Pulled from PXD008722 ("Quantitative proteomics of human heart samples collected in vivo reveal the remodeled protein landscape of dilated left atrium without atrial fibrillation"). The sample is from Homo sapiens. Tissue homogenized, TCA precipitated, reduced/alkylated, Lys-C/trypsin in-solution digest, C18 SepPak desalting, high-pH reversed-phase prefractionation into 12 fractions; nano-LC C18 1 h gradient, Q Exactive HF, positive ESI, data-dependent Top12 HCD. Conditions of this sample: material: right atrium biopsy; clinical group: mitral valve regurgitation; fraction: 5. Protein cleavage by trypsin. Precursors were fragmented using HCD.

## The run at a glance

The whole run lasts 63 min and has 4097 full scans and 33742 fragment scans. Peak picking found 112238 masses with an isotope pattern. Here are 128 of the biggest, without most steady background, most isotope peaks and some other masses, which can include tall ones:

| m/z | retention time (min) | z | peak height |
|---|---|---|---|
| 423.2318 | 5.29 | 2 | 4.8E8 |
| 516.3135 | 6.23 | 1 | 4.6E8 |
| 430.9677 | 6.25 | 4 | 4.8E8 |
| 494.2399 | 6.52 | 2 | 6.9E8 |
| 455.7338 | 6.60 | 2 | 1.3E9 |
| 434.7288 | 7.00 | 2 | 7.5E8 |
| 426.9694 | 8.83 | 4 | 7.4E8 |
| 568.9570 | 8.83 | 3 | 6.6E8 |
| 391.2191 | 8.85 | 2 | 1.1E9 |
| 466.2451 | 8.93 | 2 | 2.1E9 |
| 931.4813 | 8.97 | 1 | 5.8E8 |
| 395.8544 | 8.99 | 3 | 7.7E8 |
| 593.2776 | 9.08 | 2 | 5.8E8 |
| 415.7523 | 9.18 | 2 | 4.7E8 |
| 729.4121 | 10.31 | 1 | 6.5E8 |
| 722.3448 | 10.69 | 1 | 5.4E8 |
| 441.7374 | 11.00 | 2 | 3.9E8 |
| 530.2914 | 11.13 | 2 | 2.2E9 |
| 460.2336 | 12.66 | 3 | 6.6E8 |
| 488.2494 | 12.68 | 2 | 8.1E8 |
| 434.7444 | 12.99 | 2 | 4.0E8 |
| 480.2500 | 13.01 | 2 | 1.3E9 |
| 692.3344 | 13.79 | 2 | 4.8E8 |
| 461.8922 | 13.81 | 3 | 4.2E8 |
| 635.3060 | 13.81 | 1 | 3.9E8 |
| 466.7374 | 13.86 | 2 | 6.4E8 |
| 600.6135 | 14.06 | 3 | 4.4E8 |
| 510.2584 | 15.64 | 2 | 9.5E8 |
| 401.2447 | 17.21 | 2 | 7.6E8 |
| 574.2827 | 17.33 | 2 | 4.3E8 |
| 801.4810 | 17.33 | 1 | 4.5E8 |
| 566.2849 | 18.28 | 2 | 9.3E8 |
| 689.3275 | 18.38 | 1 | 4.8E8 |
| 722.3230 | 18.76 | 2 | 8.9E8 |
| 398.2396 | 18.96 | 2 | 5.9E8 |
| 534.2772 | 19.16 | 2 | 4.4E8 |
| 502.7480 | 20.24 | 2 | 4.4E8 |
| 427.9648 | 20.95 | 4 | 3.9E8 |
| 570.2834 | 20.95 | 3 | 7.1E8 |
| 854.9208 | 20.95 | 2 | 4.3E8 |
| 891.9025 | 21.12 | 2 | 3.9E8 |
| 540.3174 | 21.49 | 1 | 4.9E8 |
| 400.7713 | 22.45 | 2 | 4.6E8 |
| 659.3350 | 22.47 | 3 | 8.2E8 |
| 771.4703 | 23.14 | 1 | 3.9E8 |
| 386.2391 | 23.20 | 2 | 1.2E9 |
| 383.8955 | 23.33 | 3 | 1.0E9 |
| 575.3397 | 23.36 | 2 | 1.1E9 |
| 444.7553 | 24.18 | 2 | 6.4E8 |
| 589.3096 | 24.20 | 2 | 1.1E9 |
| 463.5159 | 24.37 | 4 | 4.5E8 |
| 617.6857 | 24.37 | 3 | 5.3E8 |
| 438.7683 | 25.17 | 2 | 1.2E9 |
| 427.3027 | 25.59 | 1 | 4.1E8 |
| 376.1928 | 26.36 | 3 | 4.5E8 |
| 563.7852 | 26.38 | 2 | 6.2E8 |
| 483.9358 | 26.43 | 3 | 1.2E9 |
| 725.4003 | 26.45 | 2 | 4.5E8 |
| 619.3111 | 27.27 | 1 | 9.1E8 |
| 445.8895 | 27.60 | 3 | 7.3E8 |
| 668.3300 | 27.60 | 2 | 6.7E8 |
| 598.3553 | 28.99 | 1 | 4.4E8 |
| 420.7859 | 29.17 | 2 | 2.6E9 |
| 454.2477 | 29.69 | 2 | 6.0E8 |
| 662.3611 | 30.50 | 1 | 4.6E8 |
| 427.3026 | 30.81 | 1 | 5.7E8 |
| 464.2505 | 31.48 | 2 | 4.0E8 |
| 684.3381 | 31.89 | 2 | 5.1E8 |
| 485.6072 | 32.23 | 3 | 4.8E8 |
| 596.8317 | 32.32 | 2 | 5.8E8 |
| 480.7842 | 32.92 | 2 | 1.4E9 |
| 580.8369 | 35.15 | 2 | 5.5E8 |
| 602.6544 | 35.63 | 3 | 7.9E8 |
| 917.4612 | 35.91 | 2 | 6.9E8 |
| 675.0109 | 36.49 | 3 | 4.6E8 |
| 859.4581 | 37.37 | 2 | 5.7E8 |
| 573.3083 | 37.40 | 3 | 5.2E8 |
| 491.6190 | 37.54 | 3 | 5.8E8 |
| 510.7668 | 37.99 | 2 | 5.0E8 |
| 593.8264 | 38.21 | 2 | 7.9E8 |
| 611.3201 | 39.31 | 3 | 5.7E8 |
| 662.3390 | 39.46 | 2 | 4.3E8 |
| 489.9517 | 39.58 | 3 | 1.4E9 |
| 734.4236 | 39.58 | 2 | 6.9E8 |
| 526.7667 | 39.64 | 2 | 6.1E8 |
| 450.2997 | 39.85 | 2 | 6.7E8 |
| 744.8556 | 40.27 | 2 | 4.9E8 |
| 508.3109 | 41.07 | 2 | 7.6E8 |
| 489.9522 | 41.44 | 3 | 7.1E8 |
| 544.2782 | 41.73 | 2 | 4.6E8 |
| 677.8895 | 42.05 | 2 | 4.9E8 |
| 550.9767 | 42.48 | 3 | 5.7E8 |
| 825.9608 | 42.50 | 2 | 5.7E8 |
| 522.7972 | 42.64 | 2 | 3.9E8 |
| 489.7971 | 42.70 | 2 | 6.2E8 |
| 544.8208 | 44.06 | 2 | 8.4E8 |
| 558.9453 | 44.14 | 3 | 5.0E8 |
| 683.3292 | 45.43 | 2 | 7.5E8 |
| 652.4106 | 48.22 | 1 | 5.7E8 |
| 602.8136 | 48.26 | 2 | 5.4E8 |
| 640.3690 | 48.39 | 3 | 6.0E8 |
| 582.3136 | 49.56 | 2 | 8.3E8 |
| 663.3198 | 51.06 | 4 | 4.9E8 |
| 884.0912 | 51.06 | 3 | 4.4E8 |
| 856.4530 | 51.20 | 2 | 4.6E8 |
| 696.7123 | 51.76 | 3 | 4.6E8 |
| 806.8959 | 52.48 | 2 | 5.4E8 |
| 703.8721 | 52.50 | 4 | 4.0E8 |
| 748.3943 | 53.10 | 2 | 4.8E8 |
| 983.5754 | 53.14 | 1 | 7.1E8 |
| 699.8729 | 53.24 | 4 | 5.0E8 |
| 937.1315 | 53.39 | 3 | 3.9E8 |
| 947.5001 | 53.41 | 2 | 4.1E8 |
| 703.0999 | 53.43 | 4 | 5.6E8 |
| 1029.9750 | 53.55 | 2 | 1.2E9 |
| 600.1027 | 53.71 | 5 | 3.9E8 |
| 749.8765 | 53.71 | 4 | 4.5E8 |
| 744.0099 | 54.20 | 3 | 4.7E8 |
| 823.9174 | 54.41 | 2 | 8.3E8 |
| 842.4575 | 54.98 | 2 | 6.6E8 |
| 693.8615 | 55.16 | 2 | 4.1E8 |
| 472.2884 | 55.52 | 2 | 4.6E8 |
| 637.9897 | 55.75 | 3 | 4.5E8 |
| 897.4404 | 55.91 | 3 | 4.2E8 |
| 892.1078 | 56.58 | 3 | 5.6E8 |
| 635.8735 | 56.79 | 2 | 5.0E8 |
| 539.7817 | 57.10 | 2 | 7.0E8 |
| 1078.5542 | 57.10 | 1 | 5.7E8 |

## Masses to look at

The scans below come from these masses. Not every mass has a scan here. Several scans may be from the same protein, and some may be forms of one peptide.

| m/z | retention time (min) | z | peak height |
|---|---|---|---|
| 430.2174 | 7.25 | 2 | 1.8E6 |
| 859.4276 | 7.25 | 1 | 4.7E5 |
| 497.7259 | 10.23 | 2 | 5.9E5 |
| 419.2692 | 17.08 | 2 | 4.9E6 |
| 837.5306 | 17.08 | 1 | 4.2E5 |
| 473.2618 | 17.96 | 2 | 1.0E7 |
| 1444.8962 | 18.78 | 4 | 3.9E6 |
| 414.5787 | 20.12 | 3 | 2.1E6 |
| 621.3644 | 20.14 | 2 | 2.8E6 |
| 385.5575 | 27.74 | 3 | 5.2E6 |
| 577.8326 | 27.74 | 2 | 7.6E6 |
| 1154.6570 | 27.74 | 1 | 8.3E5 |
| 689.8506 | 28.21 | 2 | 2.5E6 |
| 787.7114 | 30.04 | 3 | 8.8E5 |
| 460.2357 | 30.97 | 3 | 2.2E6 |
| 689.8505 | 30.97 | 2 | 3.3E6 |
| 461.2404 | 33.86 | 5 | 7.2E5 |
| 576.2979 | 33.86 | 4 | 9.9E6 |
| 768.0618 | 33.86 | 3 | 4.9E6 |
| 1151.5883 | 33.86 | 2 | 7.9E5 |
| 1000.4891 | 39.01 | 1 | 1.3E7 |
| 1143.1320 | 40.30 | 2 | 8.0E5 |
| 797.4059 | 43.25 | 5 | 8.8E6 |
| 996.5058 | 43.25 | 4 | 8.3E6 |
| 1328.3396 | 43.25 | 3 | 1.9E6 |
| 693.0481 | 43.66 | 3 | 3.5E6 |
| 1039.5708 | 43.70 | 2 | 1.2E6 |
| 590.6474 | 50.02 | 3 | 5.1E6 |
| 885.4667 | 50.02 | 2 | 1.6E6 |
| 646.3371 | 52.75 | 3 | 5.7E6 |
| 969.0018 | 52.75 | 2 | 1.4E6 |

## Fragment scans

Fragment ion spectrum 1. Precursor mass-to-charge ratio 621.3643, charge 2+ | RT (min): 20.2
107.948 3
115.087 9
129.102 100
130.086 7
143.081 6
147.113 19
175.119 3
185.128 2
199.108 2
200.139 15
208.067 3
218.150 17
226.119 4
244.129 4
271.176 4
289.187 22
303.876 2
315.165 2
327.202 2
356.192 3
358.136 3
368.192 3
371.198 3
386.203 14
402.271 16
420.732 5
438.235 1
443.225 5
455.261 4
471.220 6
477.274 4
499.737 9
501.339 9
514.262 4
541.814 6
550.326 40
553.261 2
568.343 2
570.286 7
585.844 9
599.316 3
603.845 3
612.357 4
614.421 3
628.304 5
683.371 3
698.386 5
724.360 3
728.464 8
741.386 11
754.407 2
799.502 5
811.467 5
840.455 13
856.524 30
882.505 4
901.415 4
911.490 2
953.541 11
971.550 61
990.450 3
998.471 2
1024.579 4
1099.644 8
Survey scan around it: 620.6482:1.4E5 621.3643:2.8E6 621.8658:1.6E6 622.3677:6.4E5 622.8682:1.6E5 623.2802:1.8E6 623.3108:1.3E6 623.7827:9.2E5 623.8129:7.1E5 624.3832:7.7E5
Sequence: AAKDGANIVIAAK, probability 0.99
Matched peaks: [(129.102, "y1-18"), (971.550, "y10"), (550.326, "y11^2"), (856.524, "y9"), (289.187, "y3"), (147.113, "y1"), (218.150, "y2"), (402.271, "y4"), (200.139, "y2-18"), (386.203, "b4"), (840.455, "b9"), (741.386, "b8"), (953.541, "b10"), (115.087, "a2"), (585.844, "y12^2"), (501.339, "y5"), (728.464, "y7"), (1099.644, "y11"), (130.086, "y1-17"), (143.081, "b2"), (541.814, "y11-17^2"), (628.304, "b7"), (799.502, "y8"), (420.732, "b9^2"), (443.225, "b5"), (1024.579, "b11"), (271.176, "b3"), (612.357, "prec-18^2"), (244.129, "int. KD"), (514.262, "b6"), (477.274, "b10^2"), (368.192, "b4-18"), (358.136, "int. DGAN"), (356.192, "int. GANI"), (614.421, "y6"), (371.198, "b8^2"), (724.360, "b8-17"), (315.165, "int. AKD"), (327.202, "int. NIV"), (185.128, "int. IA")]

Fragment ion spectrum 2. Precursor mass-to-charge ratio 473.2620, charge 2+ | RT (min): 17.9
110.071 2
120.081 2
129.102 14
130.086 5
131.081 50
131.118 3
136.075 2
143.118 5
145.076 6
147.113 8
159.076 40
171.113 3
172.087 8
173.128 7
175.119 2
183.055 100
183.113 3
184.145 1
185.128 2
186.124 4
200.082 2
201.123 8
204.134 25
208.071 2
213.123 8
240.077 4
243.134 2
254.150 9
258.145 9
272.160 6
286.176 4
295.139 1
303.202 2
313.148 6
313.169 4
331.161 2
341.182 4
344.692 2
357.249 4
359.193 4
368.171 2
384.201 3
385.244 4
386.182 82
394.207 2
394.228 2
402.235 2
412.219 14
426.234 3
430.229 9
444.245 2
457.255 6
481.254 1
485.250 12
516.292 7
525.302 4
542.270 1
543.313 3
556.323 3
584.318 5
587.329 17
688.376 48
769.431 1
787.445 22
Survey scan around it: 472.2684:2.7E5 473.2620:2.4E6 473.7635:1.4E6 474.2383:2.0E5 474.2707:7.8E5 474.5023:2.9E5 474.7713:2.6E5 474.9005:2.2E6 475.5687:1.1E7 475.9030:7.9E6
Sequence: unidentified

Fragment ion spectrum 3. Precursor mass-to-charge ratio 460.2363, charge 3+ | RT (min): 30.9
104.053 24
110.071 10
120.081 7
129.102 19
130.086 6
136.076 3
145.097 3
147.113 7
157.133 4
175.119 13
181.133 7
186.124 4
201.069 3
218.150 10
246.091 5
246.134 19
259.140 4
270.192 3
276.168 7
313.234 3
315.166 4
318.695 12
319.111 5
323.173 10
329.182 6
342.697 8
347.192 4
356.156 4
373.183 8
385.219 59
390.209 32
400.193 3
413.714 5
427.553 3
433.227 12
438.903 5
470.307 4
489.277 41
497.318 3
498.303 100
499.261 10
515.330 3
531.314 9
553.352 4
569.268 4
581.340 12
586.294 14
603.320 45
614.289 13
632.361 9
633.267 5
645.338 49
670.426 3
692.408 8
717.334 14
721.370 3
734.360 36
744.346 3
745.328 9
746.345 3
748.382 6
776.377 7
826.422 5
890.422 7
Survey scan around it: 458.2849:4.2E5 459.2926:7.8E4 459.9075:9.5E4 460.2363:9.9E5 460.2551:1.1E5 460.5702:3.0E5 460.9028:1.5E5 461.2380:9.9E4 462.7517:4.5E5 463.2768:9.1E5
Sequence: RLDLM[Oxidation]MNVNTR, probability 0.99
Matched peaks: [(498.303, "b4"), (385.219, "b3"), (645.338, "b5"), (603.320, "y5"), (489.277, "y4"), (734.360, "y6"), (390.209, "y3"), (104.053, "Imm-M"), (586.294, "y5-17"), (717.334, "y6-17"), (175.119, "y1"), (581.340, "b5-64"), (323.173, "b5^2"), (373.183, "y3-17"), (776.377, "b6"), (276.168, "y2"), (890.422, "b7"), (748.382, "a6"), (438.903, "prec-64^3"), (246.091, "int. MN"), (826.422, "b7-64"), (470.307, "a4"), (259.140, "y2-17"), (315.166, "int. VNT"), (270.192, "b2")]

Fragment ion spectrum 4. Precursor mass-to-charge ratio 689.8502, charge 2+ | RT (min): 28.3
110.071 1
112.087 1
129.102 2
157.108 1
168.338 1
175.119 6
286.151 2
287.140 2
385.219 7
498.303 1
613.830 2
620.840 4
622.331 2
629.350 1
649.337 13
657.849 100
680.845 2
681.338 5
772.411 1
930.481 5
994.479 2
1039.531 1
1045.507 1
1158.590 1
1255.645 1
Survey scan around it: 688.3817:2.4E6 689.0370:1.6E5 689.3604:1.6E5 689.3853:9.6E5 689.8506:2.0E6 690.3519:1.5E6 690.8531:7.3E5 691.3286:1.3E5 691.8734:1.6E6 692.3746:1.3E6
Same neutral mass as scan 3, in a different charge state, but 3 min earlier. A modification may sit on another residue here, which would move the fragments between the two sites. The peaks in common include that scan's b3, b4 and y1.
Sequence: RLDLMM[Oxidation]NVNTR, probability 0.80; RLDLM[Oxidation]MNVNTR, probability 0.10
Matched peaks for the leading candidate: [(657.849, "prec-64^2"), (385.219, "b3"), (175.119, "y1"), (930.481, "y8-64"), (681.338, "prec-17^2"), (680.845, "prec-18^2"), (994.479, "y8"), (1158.590, "y10-64"), (1045.507, "y9-64"), (112.087, "Imm-R-17"), (1039.531, "b9-64"), (157.108, "y1-18"), (498.303, "b4")]

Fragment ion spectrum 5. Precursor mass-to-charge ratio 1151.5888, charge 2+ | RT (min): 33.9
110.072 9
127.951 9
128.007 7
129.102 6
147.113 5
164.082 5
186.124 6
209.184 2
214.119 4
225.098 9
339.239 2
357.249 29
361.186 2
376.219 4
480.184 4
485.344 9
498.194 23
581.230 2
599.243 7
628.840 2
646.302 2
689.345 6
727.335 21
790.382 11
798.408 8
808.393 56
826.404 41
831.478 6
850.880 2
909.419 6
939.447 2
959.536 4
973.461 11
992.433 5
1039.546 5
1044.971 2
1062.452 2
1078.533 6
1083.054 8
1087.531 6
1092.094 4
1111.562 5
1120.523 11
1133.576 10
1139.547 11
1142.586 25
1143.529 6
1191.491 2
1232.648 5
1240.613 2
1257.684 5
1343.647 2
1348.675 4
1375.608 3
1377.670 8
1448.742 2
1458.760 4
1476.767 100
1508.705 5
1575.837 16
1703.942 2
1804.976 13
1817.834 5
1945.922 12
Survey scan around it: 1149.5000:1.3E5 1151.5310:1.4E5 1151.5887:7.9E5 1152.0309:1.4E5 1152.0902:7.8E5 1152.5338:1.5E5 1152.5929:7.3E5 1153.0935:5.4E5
Sequence: HSTGDTKVPFC[Carbamidomethyl]LQSC[Carbamidomethyl]VKPLK, probability 0.99
Matched peaks: [(1476.767, "y12"), (808.393, "b8-18"), (826.404, "b8"), (357.249, "y3"), (1142.586, "prec-18^2"), (498.194, "b5"), (727.335, "b7"), (1575.837, "y13"), (1804.976, "y15"), (1945.922, "b17"), (973.461, "b17^2"), (225.098, "b2"), (485.344, "y4"), (110.072, "Imm-H"), (798.408, "a8"), (1083.054, "y19^2"), (599.243, "b6"), (129.102, "y1-18"), (909.419, "b16^2"), (831.478, "y7"), (1078.533, "b19^2"), (1039.546, "y18^2"), (1817.834, "b16"), (1232.648, "y10"), (147.113, "y1"), (959.536, "y8"), (480.184, "b5-18"), (1458.760, "y12-18"), (581.230, "b6-18"), (1343.647, "b12"), (850.880, "b15-18^2"), (1703.942, "y14"), (646.302, "int. PFC[Carbamidomethyl]LQ"), (339.239, "y3-18")]

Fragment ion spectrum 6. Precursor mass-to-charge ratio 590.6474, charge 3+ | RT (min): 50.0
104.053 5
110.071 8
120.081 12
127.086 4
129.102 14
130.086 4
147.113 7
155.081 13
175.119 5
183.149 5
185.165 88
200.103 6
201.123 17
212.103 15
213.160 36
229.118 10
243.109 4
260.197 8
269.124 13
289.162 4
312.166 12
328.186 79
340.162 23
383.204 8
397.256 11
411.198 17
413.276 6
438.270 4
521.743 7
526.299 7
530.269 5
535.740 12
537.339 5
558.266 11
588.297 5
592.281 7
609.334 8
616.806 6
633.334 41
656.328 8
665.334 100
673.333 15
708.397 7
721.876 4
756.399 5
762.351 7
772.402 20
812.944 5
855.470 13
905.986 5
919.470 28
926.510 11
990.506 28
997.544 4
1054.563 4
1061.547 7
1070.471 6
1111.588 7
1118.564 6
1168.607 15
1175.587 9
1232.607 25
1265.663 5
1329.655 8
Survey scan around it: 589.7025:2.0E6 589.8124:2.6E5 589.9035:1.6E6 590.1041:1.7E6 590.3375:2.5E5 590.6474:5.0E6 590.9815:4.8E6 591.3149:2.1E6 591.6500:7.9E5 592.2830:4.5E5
Sequence: VIDLPGGGAAFVM[Oxidation]EHLK, probability 0.99
Matched peaks: [(665.334, "y13^2"), (185.165, "a2"), (328.186, "b3"), (633.334, "y13-64^2"), (213.160, "b2"), (919.470, "y7"), (990.506, "y8"), (1232.607, "y12"), (340.162, "int. PGGGA"), (772.402, "y6"), (411.198, "int. PGGGAA"), (201.123, "int. ID-28"), (673.333, "y5"), (212.103, "int. PGG"), (1168.607, "y12-64"), (129.102, "y1-18"), (155.081, "int. PG"), (855.470, "y7-64"), (269.124, "int. PGGG"), (120.081, "Imm-F"), (926.510, "y8-64"), (397.256, "y3"), (229.118, "int. ID"), (1175.587, "y11"), (656.328, "y13-18^2"), (110.071, "Imm-H"), (1329.655, "y13"), (609.334, "y5-64"), (260.197, "y2"), (147.113, "y1"), (1061.547, "y9"), (526.299, "y4"), (1111.588, "y11-64"), (616.806, "y12^2"), (1118.564, "y10"), (200.103, "int. GAA"), (1265.663, "y13-64"), (104.053, "Imm-M"), (588.297, "y11^2"), (721.876, "y14^2"), (243.109, "int. GGGA"), (1054.563, "y10-64"), (127.086, "int. PG-28"), (997.544, "y9-64"), (130.086, "y1-17")]

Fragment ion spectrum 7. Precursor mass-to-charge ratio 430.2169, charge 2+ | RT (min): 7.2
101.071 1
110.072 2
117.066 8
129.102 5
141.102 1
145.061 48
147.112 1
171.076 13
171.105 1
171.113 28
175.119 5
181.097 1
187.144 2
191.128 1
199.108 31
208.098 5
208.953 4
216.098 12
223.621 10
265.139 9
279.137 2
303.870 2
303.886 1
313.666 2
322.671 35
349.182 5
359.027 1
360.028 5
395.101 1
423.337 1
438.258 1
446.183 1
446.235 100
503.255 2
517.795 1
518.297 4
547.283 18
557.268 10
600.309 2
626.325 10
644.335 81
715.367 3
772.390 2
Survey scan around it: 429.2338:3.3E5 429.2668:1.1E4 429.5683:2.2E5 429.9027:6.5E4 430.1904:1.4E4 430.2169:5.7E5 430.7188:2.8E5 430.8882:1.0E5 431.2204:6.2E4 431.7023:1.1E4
Sequence: SGAPTPSSR, probability 0.99
Matched peaks: [(446.235, "y4"), (644.335, "y6"), (145.061, "b2"), (322.671, "y6^2"), (199.108, "int. PT"), (171.113, "int. PT-28"), (547.283, "y5"), (216.098, "b3"), (223.621, "y4^2"), (626.325, "y6-18"), (265.139, "y5-18^2"), (117.066, "a2"), (175.119, "y1"), (349.182, "y3"), (715.367, "y7"), (313.666, "y6-18^2"), (772.390, "y8"), (181.097, "int. PT-18")]

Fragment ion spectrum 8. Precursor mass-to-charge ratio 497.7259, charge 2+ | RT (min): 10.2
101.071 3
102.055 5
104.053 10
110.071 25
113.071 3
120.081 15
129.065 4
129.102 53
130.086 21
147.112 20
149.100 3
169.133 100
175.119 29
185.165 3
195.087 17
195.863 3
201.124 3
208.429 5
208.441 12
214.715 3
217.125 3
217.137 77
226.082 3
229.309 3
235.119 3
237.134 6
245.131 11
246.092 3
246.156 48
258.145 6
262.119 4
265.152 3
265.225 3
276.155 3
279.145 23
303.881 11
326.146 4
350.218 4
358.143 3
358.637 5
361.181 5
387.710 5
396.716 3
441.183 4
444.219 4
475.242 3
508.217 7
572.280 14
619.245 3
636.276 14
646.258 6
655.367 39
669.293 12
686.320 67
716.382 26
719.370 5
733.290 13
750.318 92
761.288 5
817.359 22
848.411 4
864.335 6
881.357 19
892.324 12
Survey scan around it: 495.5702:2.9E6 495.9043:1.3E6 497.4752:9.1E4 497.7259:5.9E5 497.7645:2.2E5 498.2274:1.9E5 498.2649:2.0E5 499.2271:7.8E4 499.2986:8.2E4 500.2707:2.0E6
Sequence: LMNQM[Oxidation]N[Deamidated]AR, probability 0.99
Matched peaks: [(750.318, "y6"), (217.137, "a2"), (686.320, "y6-64"), (246.156, "y2"), (175.119, "y1"), (817.359, "y7-64"), (881.357, "y7"), (636.276, "y5"), (572.280, "y5-64"), (733.290, "y6-17"), (245.131, "b2"), (104.053, "Imm-M"), (508.217, "y4"), (864.335, "y7-17"), (361.181, "y3"), (441.183, "y7^2"), (444.219, "y4-64"), (619.245, "y5-17"), (101.071, "Imm-Q")]

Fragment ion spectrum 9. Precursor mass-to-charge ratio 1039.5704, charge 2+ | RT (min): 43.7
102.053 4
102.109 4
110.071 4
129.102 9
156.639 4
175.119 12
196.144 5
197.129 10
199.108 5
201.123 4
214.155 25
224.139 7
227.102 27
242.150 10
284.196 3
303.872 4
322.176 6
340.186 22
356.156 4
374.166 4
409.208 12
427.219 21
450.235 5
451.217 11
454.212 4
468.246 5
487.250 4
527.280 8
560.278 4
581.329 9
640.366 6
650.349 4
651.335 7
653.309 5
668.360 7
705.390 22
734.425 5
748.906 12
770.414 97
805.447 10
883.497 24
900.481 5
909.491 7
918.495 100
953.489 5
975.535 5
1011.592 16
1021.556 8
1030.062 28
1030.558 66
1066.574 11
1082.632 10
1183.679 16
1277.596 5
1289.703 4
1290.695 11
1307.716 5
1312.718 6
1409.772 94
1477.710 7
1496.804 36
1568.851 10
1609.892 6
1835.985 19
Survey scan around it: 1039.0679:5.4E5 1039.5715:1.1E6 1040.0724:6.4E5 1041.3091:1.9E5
Sequence: QLPELSPETAKIPLQQER via the M+1 peak, probability 0.99
Matched peaks: [(918.495, "y16^2"), (770.414, "y6"), (1409.772, "y12"), (1030.558, "prec-17^2"), (1496.804, "y13"), (1030.062, "prec-18^2"), (227.102, "int. PE"), (214.155, "a2"), (883.497, "y7"), (340.186, "int. LPE"), (705.390, "y12^2"), (427.219, "int. PELS"), (1835.985, "y16"), (1011.592, "y8"), (1183.679, "y10"), (748.906, "y13^2"), (175.119, "y1"), (1290.695, "b12-17"), (451.217, "b4-17"), (805.447, "y14^2"), (1082.632, "y9"), (242.150, "b2"), (581.329, "b5"), (527.280, "int. PETAK"), (668.360, "b6"), (909.491, "y16-18^2"), (651.335, "b6-17"), (224.139, "b2-18"), (1609.892, "y14"), (640.366, "a6"), (322.176, "b3-17"), (1312.718, "y11"), (199.108, "int. PE-28"), (1307.716, "b12"), (468.246, "b4"), (653.309, "int. PELSPE"), (450.235, "b4-18"), (650.349, "b6-18"), (560.278, "y4"), (1289.703, "b12-18"), (201.123, "int. LS")]

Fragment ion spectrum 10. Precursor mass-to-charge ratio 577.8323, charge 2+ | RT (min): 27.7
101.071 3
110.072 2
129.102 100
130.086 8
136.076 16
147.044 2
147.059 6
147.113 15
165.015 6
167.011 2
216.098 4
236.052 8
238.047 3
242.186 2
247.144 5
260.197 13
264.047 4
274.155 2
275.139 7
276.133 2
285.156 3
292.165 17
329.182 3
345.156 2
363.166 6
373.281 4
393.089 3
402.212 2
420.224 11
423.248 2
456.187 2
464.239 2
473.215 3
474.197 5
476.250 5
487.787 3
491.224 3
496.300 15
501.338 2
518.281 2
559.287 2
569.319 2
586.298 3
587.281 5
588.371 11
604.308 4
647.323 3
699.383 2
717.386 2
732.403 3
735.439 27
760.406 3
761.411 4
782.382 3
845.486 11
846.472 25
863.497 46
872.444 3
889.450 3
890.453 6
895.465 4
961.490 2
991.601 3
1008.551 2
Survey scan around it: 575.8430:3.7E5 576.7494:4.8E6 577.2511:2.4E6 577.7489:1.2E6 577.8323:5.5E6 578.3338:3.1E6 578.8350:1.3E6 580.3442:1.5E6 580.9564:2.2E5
Sequence: YKQFSQILK, probability 0.99
Matched peaks: [(129.102, "y1-18"), (863.497, "y7"), (735.439, "y6"), (846.472, "y7-17"), (292.165, "b2"), (136.076, "Imm-Y"), (496.300, "y8^2"), (147.113, "y1"), (260.197, "y2"), (588.371, "y5"), (420.224, "b3"), (845.486, "y7-18"), (130.086, "y1-17"), (275.139, "b2-17"), (363.166, "int. QFS"), (476.250, "int. FSQI"), (216.098, "int. SQ"), (373.281, "y3"), (895.465, "b7"), (491.224, "int. QFSQ"), (101.071, "Imm-Q"), (782.382, "b6"), (329.182, "int. SQI"), (487.787, "y8-17^2"), (991.601, "y8"), (345.156, "int. QFS-18"), (501.338, "y4"), (274.155, "b2-18"), (423.248, "y7-18^2"), (242.186, "y2-18"), (1008.551, "b8"), (402.212, "b3-18"), (276.133, "int. QF"), (569.319, "prec-17^2")]

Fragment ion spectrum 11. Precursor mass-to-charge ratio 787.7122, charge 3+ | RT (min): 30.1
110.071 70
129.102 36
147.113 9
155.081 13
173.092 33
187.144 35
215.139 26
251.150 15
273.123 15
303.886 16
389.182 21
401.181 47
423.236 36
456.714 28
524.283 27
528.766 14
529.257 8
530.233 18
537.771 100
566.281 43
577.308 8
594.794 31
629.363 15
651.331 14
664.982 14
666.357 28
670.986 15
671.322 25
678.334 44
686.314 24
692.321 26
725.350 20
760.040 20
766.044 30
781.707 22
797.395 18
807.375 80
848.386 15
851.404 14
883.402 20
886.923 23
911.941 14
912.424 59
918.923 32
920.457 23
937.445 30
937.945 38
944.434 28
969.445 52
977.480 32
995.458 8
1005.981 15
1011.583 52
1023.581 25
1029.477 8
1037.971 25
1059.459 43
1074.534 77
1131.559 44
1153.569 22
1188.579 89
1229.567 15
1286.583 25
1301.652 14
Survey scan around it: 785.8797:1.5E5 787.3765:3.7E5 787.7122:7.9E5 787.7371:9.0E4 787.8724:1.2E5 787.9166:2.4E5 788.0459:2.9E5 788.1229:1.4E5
Sequence: TAIHTAAMDM[Oxidation]LGGPGIESQC[Carbamidomethyl]RK via the M+1 peak, probability 0.98
Matched peaks: [(537.771, "y9^2"), (1188.579, "y11"), (807.375, "y6"), (1074.534, "y9"), (110.071, "Imm-H"), (912.424, "b9"), (969.445, "y18^2"), (1131.559, "y10"), (678.334, "y5"), (566.281, "y10^2"), (1059.459, "b10"), (937.945, "y18-64^2 iso1"), (129.102, "y1-18"), (423.236, "b4"), (173.092, "b2"), (977.480, "y8"), (918.923, "y17^2"), (594.794, "y11^2"), (766.044, "prec-64^3"), (937.445, "y18-64^2"), (456.714, "b9^2"), (666.357, "b7"), (524.283, "b5"), (692.321, "b14^2"), (1037.971, "y19^2"), (1286.583, "b13"), (886.923, "y17-64^2"), (920.457, "y7"), (781.707, "prec-17^3"), (883.402, "y16^2"), (530.233, "b10^2"), (797.395, "b8"), (1229.567, "b12"), (1005.981, "y19-64^2"), (251.150, "int. IH"), (528.766, "y9-18^2"), (1301.652, "y12"), (651.331, "y12^2"), (851.404, "y16-64^2"), (155.081, "b2-18"), (147.113, "y1"), (995.458, "b10-64"), (529.257, "y9-17^2"), (577.308, "b6-18")]

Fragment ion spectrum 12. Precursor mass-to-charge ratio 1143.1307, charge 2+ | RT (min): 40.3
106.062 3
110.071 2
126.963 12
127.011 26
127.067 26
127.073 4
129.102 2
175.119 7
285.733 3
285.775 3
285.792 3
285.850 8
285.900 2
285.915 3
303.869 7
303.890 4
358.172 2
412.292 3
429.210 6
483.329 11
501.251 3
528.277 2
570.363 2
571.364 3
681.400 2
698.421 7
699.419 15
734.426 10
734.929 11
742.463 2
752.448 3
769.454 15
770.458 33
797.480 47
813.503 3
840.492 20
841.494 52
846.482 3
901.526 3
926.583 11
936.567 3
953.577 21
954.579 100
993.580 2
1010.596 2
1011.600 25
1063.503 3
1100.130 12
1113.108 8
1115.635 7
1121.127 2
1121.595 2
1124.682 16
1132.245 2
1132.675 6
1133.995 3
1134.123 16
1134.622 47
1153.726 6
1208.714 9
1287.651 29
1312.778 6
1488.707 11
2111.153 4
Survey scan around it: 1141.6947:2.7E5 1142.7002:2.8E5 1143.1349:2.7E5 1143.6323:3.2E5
Sequence: no peptide assigned

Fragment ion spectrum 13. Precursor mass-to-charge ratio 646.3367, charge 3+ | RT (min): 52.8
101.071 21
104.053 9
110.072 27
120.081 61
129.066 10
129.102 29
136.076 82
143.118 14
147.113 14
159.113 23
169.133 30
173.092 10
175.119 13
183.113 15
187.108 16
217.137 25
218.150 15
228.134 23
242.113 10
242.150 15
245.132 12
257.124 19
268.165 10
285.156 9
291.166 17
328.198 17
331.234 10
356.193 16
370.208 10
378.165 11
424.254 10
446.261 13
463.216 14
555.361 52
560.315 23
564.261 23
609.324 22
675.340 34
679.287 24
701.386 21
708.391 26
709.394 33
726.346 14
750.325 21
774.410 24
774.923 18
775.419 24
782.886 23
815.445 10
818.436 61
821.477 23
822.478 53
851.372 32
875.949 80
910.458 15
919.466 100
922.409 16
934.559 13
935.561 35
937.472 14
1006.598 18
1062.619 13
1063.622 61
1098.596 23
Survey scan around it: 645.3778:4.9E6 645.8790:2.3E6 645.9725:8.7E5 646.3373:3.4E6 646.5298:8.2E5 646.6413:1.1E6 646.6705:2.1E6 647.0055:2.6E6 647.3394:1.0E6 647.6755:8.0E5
Sequence: VSDSFFRPSVMEPILGR, probability 0.99
Matched peaks: [(919.466, "y16^2"), (875.949, "y15^2"), (818.436, "y14^2"), (120.081, "Imm-F"), (555.361, "y5"), (775.419, "y13^2 iso1"), (159.113, "a2"), (1098.596, "y10"), (701.386, "y12^2"), (774.923, "y13^2"), (328.198, "y3-17"), (187.108, "b2"), (910.458, "y16-18^2"), (175.119, "y1"), (815.445, "y7"), (104.053, "Imm-M")]
Probably mixed in: GAVGALLVYDIAK, charge 2, m/z 645.38; its peaks: b2 129.066, y1 147.113, y2 218.150, b3 228.134, b4 285.156, y3 331.234, b5 356.193, y4 446.261, y5 609.324, y6 708.391, y7 821.477, y8 934.559, y10 1062.619

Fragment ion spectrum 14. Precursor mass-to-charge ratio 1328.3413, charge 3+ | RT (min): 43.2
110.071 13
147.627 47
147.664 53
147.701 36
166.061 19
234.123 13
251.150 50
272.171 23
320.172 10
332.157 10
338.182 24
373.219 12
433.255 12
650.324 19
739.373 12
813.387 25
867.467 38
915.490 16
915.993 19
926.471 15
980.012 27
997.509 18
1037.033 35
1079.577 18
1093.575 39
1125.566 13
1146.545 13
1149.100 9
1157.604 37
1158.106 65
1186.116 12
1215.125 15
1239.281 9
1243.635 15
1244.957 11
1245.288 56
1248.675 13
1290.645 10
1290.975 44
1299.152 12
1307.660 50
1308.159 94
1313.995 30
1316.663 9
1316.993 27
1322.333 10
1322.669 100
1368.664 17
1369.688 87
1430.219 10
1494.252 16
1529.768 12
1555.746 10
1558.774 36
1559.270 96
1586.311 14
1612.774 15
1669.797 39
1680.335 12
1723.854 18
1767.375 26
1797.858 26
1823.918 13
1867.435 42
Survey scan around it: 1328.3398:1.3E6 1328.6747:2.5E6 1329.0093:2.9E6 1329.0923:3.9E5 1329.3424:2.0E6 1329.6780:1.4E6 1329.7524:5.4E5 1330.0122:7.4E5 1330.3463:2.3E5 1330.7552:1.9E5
Sequence: IHSLSSNKPQRPVFTHENIQGGGEPFQALYNYTPR, probability 0.99
Matched peaks: [(1322.669, "prec-17^3"), (1559.270, "y27^2 iso1"), (1308.159, "b24^2 iso1"), (1369.688, "y11"), (1158.106, "b20^2 iso1"), (251.150, "b2"), (1307.660, "b24^2"), (1669.797, "y15"), (1093.575, "b19^2"), (867.467, "b8"), (1157.604, "b20^2"), (1558.774, "y27^2"), (1037.033, "b18^2"), (980.012, "b17^2"), (1797.858, "y16"), (813.387, "y6"), (338.182, "b3"), (272.171, "y2"), (650.324, "y5"), (915.993, "b16^2 iso1"), (997.509, "y8"), (915.490, "b16^2"), (1612.774, "y14"), (926.471, "y7"), (1248.675, "b11"), (1125.566, "y9"), (110.071, "Imm-H"), (433.255, "b4-18"), (1299.152, "b24-17^2"), (1186.116, "b21^2"), (373.219, "y3"), (739.373, "b7"), (1244.957, "y33^3"), (1322.333, "prec-18^3"), (320.172, "b3-18"), (1555.746, "y13"), (1290.645, "y34^3"), (1149.100, "b20-17^2")]

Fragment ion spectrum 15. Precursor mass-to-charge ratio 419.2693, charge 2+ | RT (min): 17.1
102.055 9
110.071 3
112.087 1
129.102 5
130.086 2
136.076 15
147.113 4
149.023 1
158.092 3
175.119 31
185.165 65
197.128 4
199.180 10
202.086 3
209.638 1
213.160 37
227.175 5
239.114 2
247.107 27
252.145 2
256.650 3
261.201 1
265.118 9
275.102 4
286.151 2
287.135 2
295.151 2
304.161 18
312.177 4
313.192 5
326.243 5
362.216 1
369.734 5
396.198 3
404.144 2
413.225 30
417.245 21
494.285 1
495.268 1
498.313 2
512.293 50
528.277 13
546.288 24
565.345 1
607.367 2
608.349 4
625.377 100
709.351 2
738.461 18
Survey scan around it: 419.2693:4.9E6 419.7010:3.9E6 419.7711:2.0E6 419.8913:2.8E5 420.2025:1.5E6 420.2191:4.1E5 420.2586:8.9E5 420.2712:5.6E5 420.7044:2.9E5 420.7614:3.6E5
Sequence: VLLVTHR, probability 0.99
Matched peaks: [(625.377, "y5"), (185.165, "a2"), (512.293, "y4"), (213.160, "b2"), (175.119, "y1"), (413.225, "y3"), (738.461, "y6"), (199.180, "int. LL-28"), (227.175, "int. LL"), (369.734, "y6^2"), (313.192, "y5^2"), (326.243, "b3"), (608.349, "y5-17"), (312.177, "y2"), (396.198, "y3-17"), (158.092, "y1-17"), (256.650, "y4^2"), (110.071, "Imm-H"), (295.151, "y2-17"), (607.367, "y5-18"), (239.114, "int. TH"), (495.268, "y4-17"), (112.087, "Imm-R-17"), (494.285, "y4-18")]

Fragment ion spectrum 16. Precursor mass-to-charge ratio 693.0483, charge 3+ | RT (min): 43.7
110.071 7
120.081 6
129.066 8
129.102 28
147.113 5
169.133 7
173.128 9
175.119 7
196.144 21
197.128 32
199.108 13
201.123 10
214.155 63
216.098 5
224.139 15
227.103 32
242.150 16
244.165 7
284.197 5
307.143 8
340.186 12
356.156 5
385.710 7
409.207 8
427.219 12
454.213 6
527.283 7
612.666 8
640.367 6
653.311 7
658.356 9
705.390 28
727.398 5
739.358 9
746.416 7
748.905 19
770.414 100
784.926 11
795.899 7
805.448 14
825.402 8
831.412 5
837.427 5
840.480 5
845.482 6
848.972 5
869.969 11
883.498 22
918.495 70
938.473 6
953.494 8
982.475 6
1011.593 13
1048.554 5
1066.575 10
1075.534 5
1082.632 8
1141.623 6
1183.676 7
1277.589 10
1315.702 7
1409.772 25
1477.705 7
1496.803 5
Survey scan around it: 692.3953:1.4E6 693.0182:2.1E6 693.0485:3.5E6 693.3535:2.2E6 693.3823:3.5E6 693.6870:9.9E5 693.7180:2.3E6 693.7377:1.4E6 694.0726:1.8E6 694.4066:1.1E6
Sequence: QLPELSPETAKIPLQQER, probability 0.99
Matched peaks: [(770.414, "y6"), (918.495, "y16^2"), (214.155, "a2"), (227.103, "int. PE"), (705.390, "y12^2"), (1409.772, "y12"), (883.498, "y7"), (748.905, "y13^2"), (242.150, "b2"), (224.139, "b2-18"), (805.448, "y14^2"), (199.108, "int. PE-28"), (1011.593, "y8"), (427.219, "int. PELS"), (340.186, "int. LPE"), (869.969, "y15^2"), (612.666, "y16^3"), (1082.632, "y9"), (175.119, "y1"), (527.283, "int. PETAK"), (385.710, "y6^2"), (1183.676, "y10"), (640.367, "int. PETAKI"), (1496.803, "y13")]
Probably mixed in: ISNTAISISDHTALAQFC[Carbamidomethyl]K, charge 3, m/z 693.02; its peaks: y1 147.113, b2 201.123, y2 307.143, y3 454.213, y5 653.311, y7 837.427, y8 938.473, y9 1075.534, y11 1277.589, y13 1477.705

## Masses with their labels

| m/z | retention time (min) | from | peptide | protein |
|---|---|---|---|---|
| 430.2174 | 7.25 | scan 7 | SGAPTPSSR | SORBS2 (or a close relative) |
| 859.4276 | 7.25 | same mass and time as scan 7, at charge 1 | SGAPTPSSR | SORBS2 (or a close relative) |
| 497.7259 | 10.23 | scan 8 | LMNQM[Oxidation]N[Deamidated]AR | HSDL2 |
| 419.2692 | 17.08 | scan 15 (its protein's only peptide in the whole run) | VLLVTHR | SBK2 (rests on one peptide) |
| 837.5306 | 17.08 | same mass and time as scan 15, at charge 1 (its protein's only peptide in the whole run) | VLLVTHR | SBK2 (rests on one peptide) |
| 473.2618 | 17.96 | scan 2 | unknown | - |
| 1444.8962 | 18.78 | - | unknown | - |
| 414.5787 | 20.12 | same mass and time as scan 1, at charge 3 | AAKDGANIVIAAK | HSDL2 |
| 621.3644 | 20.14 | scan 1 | AAKDGANIVIAAK | HSDL2 |
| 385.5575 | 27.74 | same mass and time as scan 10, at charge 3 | YKQFSQILK | GBE1 |
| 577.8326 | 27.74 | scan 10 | YKQFSQILK | GBE1 |
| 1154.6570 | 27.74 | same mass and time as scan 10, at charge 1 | YKQFSQILK | GBE1 |
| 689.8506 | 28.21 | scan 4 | RLDLMM[Oxidation]NVNTR (site uncertain) | HSDL2 |
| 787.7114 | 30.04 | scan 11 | TAIHTAAMDM[Oxidation]LGGPGIESQC[Carbamidomethyl]RK via the M+1 peak | HSDL2 |
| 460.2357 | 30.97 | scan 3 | RLDLM[Oxidation]MNVNTR | HSDL2 |
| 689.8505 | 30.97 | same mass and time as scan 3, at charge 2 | RLDLM[Oxidation]MNVNTR | HSDL2 |
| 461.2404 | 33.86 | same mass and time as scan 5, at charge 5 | HSTGDTKVPFC[Carbamidomethyl]LQSC[Carbamidomethyl]VKPLK | GLS |
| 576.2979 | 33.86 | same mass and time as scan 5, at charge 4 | HSTGDTKVPFC[Carbamidomethyl]LQSC[Carbamidomethyl]VKPLK | GLS |
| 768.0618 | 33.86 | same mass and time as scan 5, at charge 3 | HSTGDTKVPFC[Carbamidomethyl]LQSC[Carbamidomethyl]VKPLK | GLS |
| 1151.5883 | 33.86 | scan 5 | HSTGDTKVPFC[Carbamidomethyl]LQSC[Carbamidomethyl]VKPLK | GLS |
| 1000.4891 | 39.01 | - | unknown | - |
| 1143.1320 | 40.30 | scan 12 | unknown | - |
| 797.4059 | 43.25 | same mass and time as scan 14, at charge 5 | IHSLSSNKPQRPVFTHENIQGGGEPFQALYNYTPR | SORBS2 (or a close relative) |
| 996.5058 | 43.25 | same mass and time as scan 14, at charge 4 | IHSLSSNKPQRPVFTHENIQGGGEPFQALYNYTPR | SORBS2 (or a close relative) |
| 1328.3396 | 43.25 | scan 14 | IHSLSSNKPQRPVFTHENIQGGGEPFQALYNYTPR | SORBS2 (or a close relative) |
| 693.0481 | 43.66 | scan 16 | QLPELSPETAKIPLQQER | SORBS2 |
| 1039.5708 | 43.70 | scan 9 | QLPELSPETAKIPLQQER via the M+1 peak | SORBS2 |
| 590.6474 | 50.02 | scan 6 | VIDLPGGGAAFVM[Oxidation]EHLK | FN3K |
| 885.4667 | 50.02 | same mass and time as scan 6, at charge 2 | VIDLPGGGAAFVM[Oxidation]EHLK | FN3K |
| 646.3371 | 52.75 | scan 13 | VSDSFFRPSVMEPILGR | PLIN1 |
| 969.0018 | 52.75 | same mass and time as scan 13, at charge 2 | VSDSFFRPSVMEPILGR | PLIN1 |

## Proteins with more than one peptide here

- Scans 1, 3, 4, 8 and 11: 4 peptides of Hydroxysteroid dehydrogenase-like protein 2 (HSDL2, Q6YN16). These scans cover residues 30-42, 117-127, 199-220 and 410-417 of its 418 residues.
- Scans 7, 9, 14 and 16: 3 peptides of Isoform 10 of Sorbin and SH3 domain-containing protein 2 (SORBS2, O94875-10). These scans cover residues 131-148, 444-452 and 745-779 of its 824 residues. 2 of the peptides could also come from a close relative.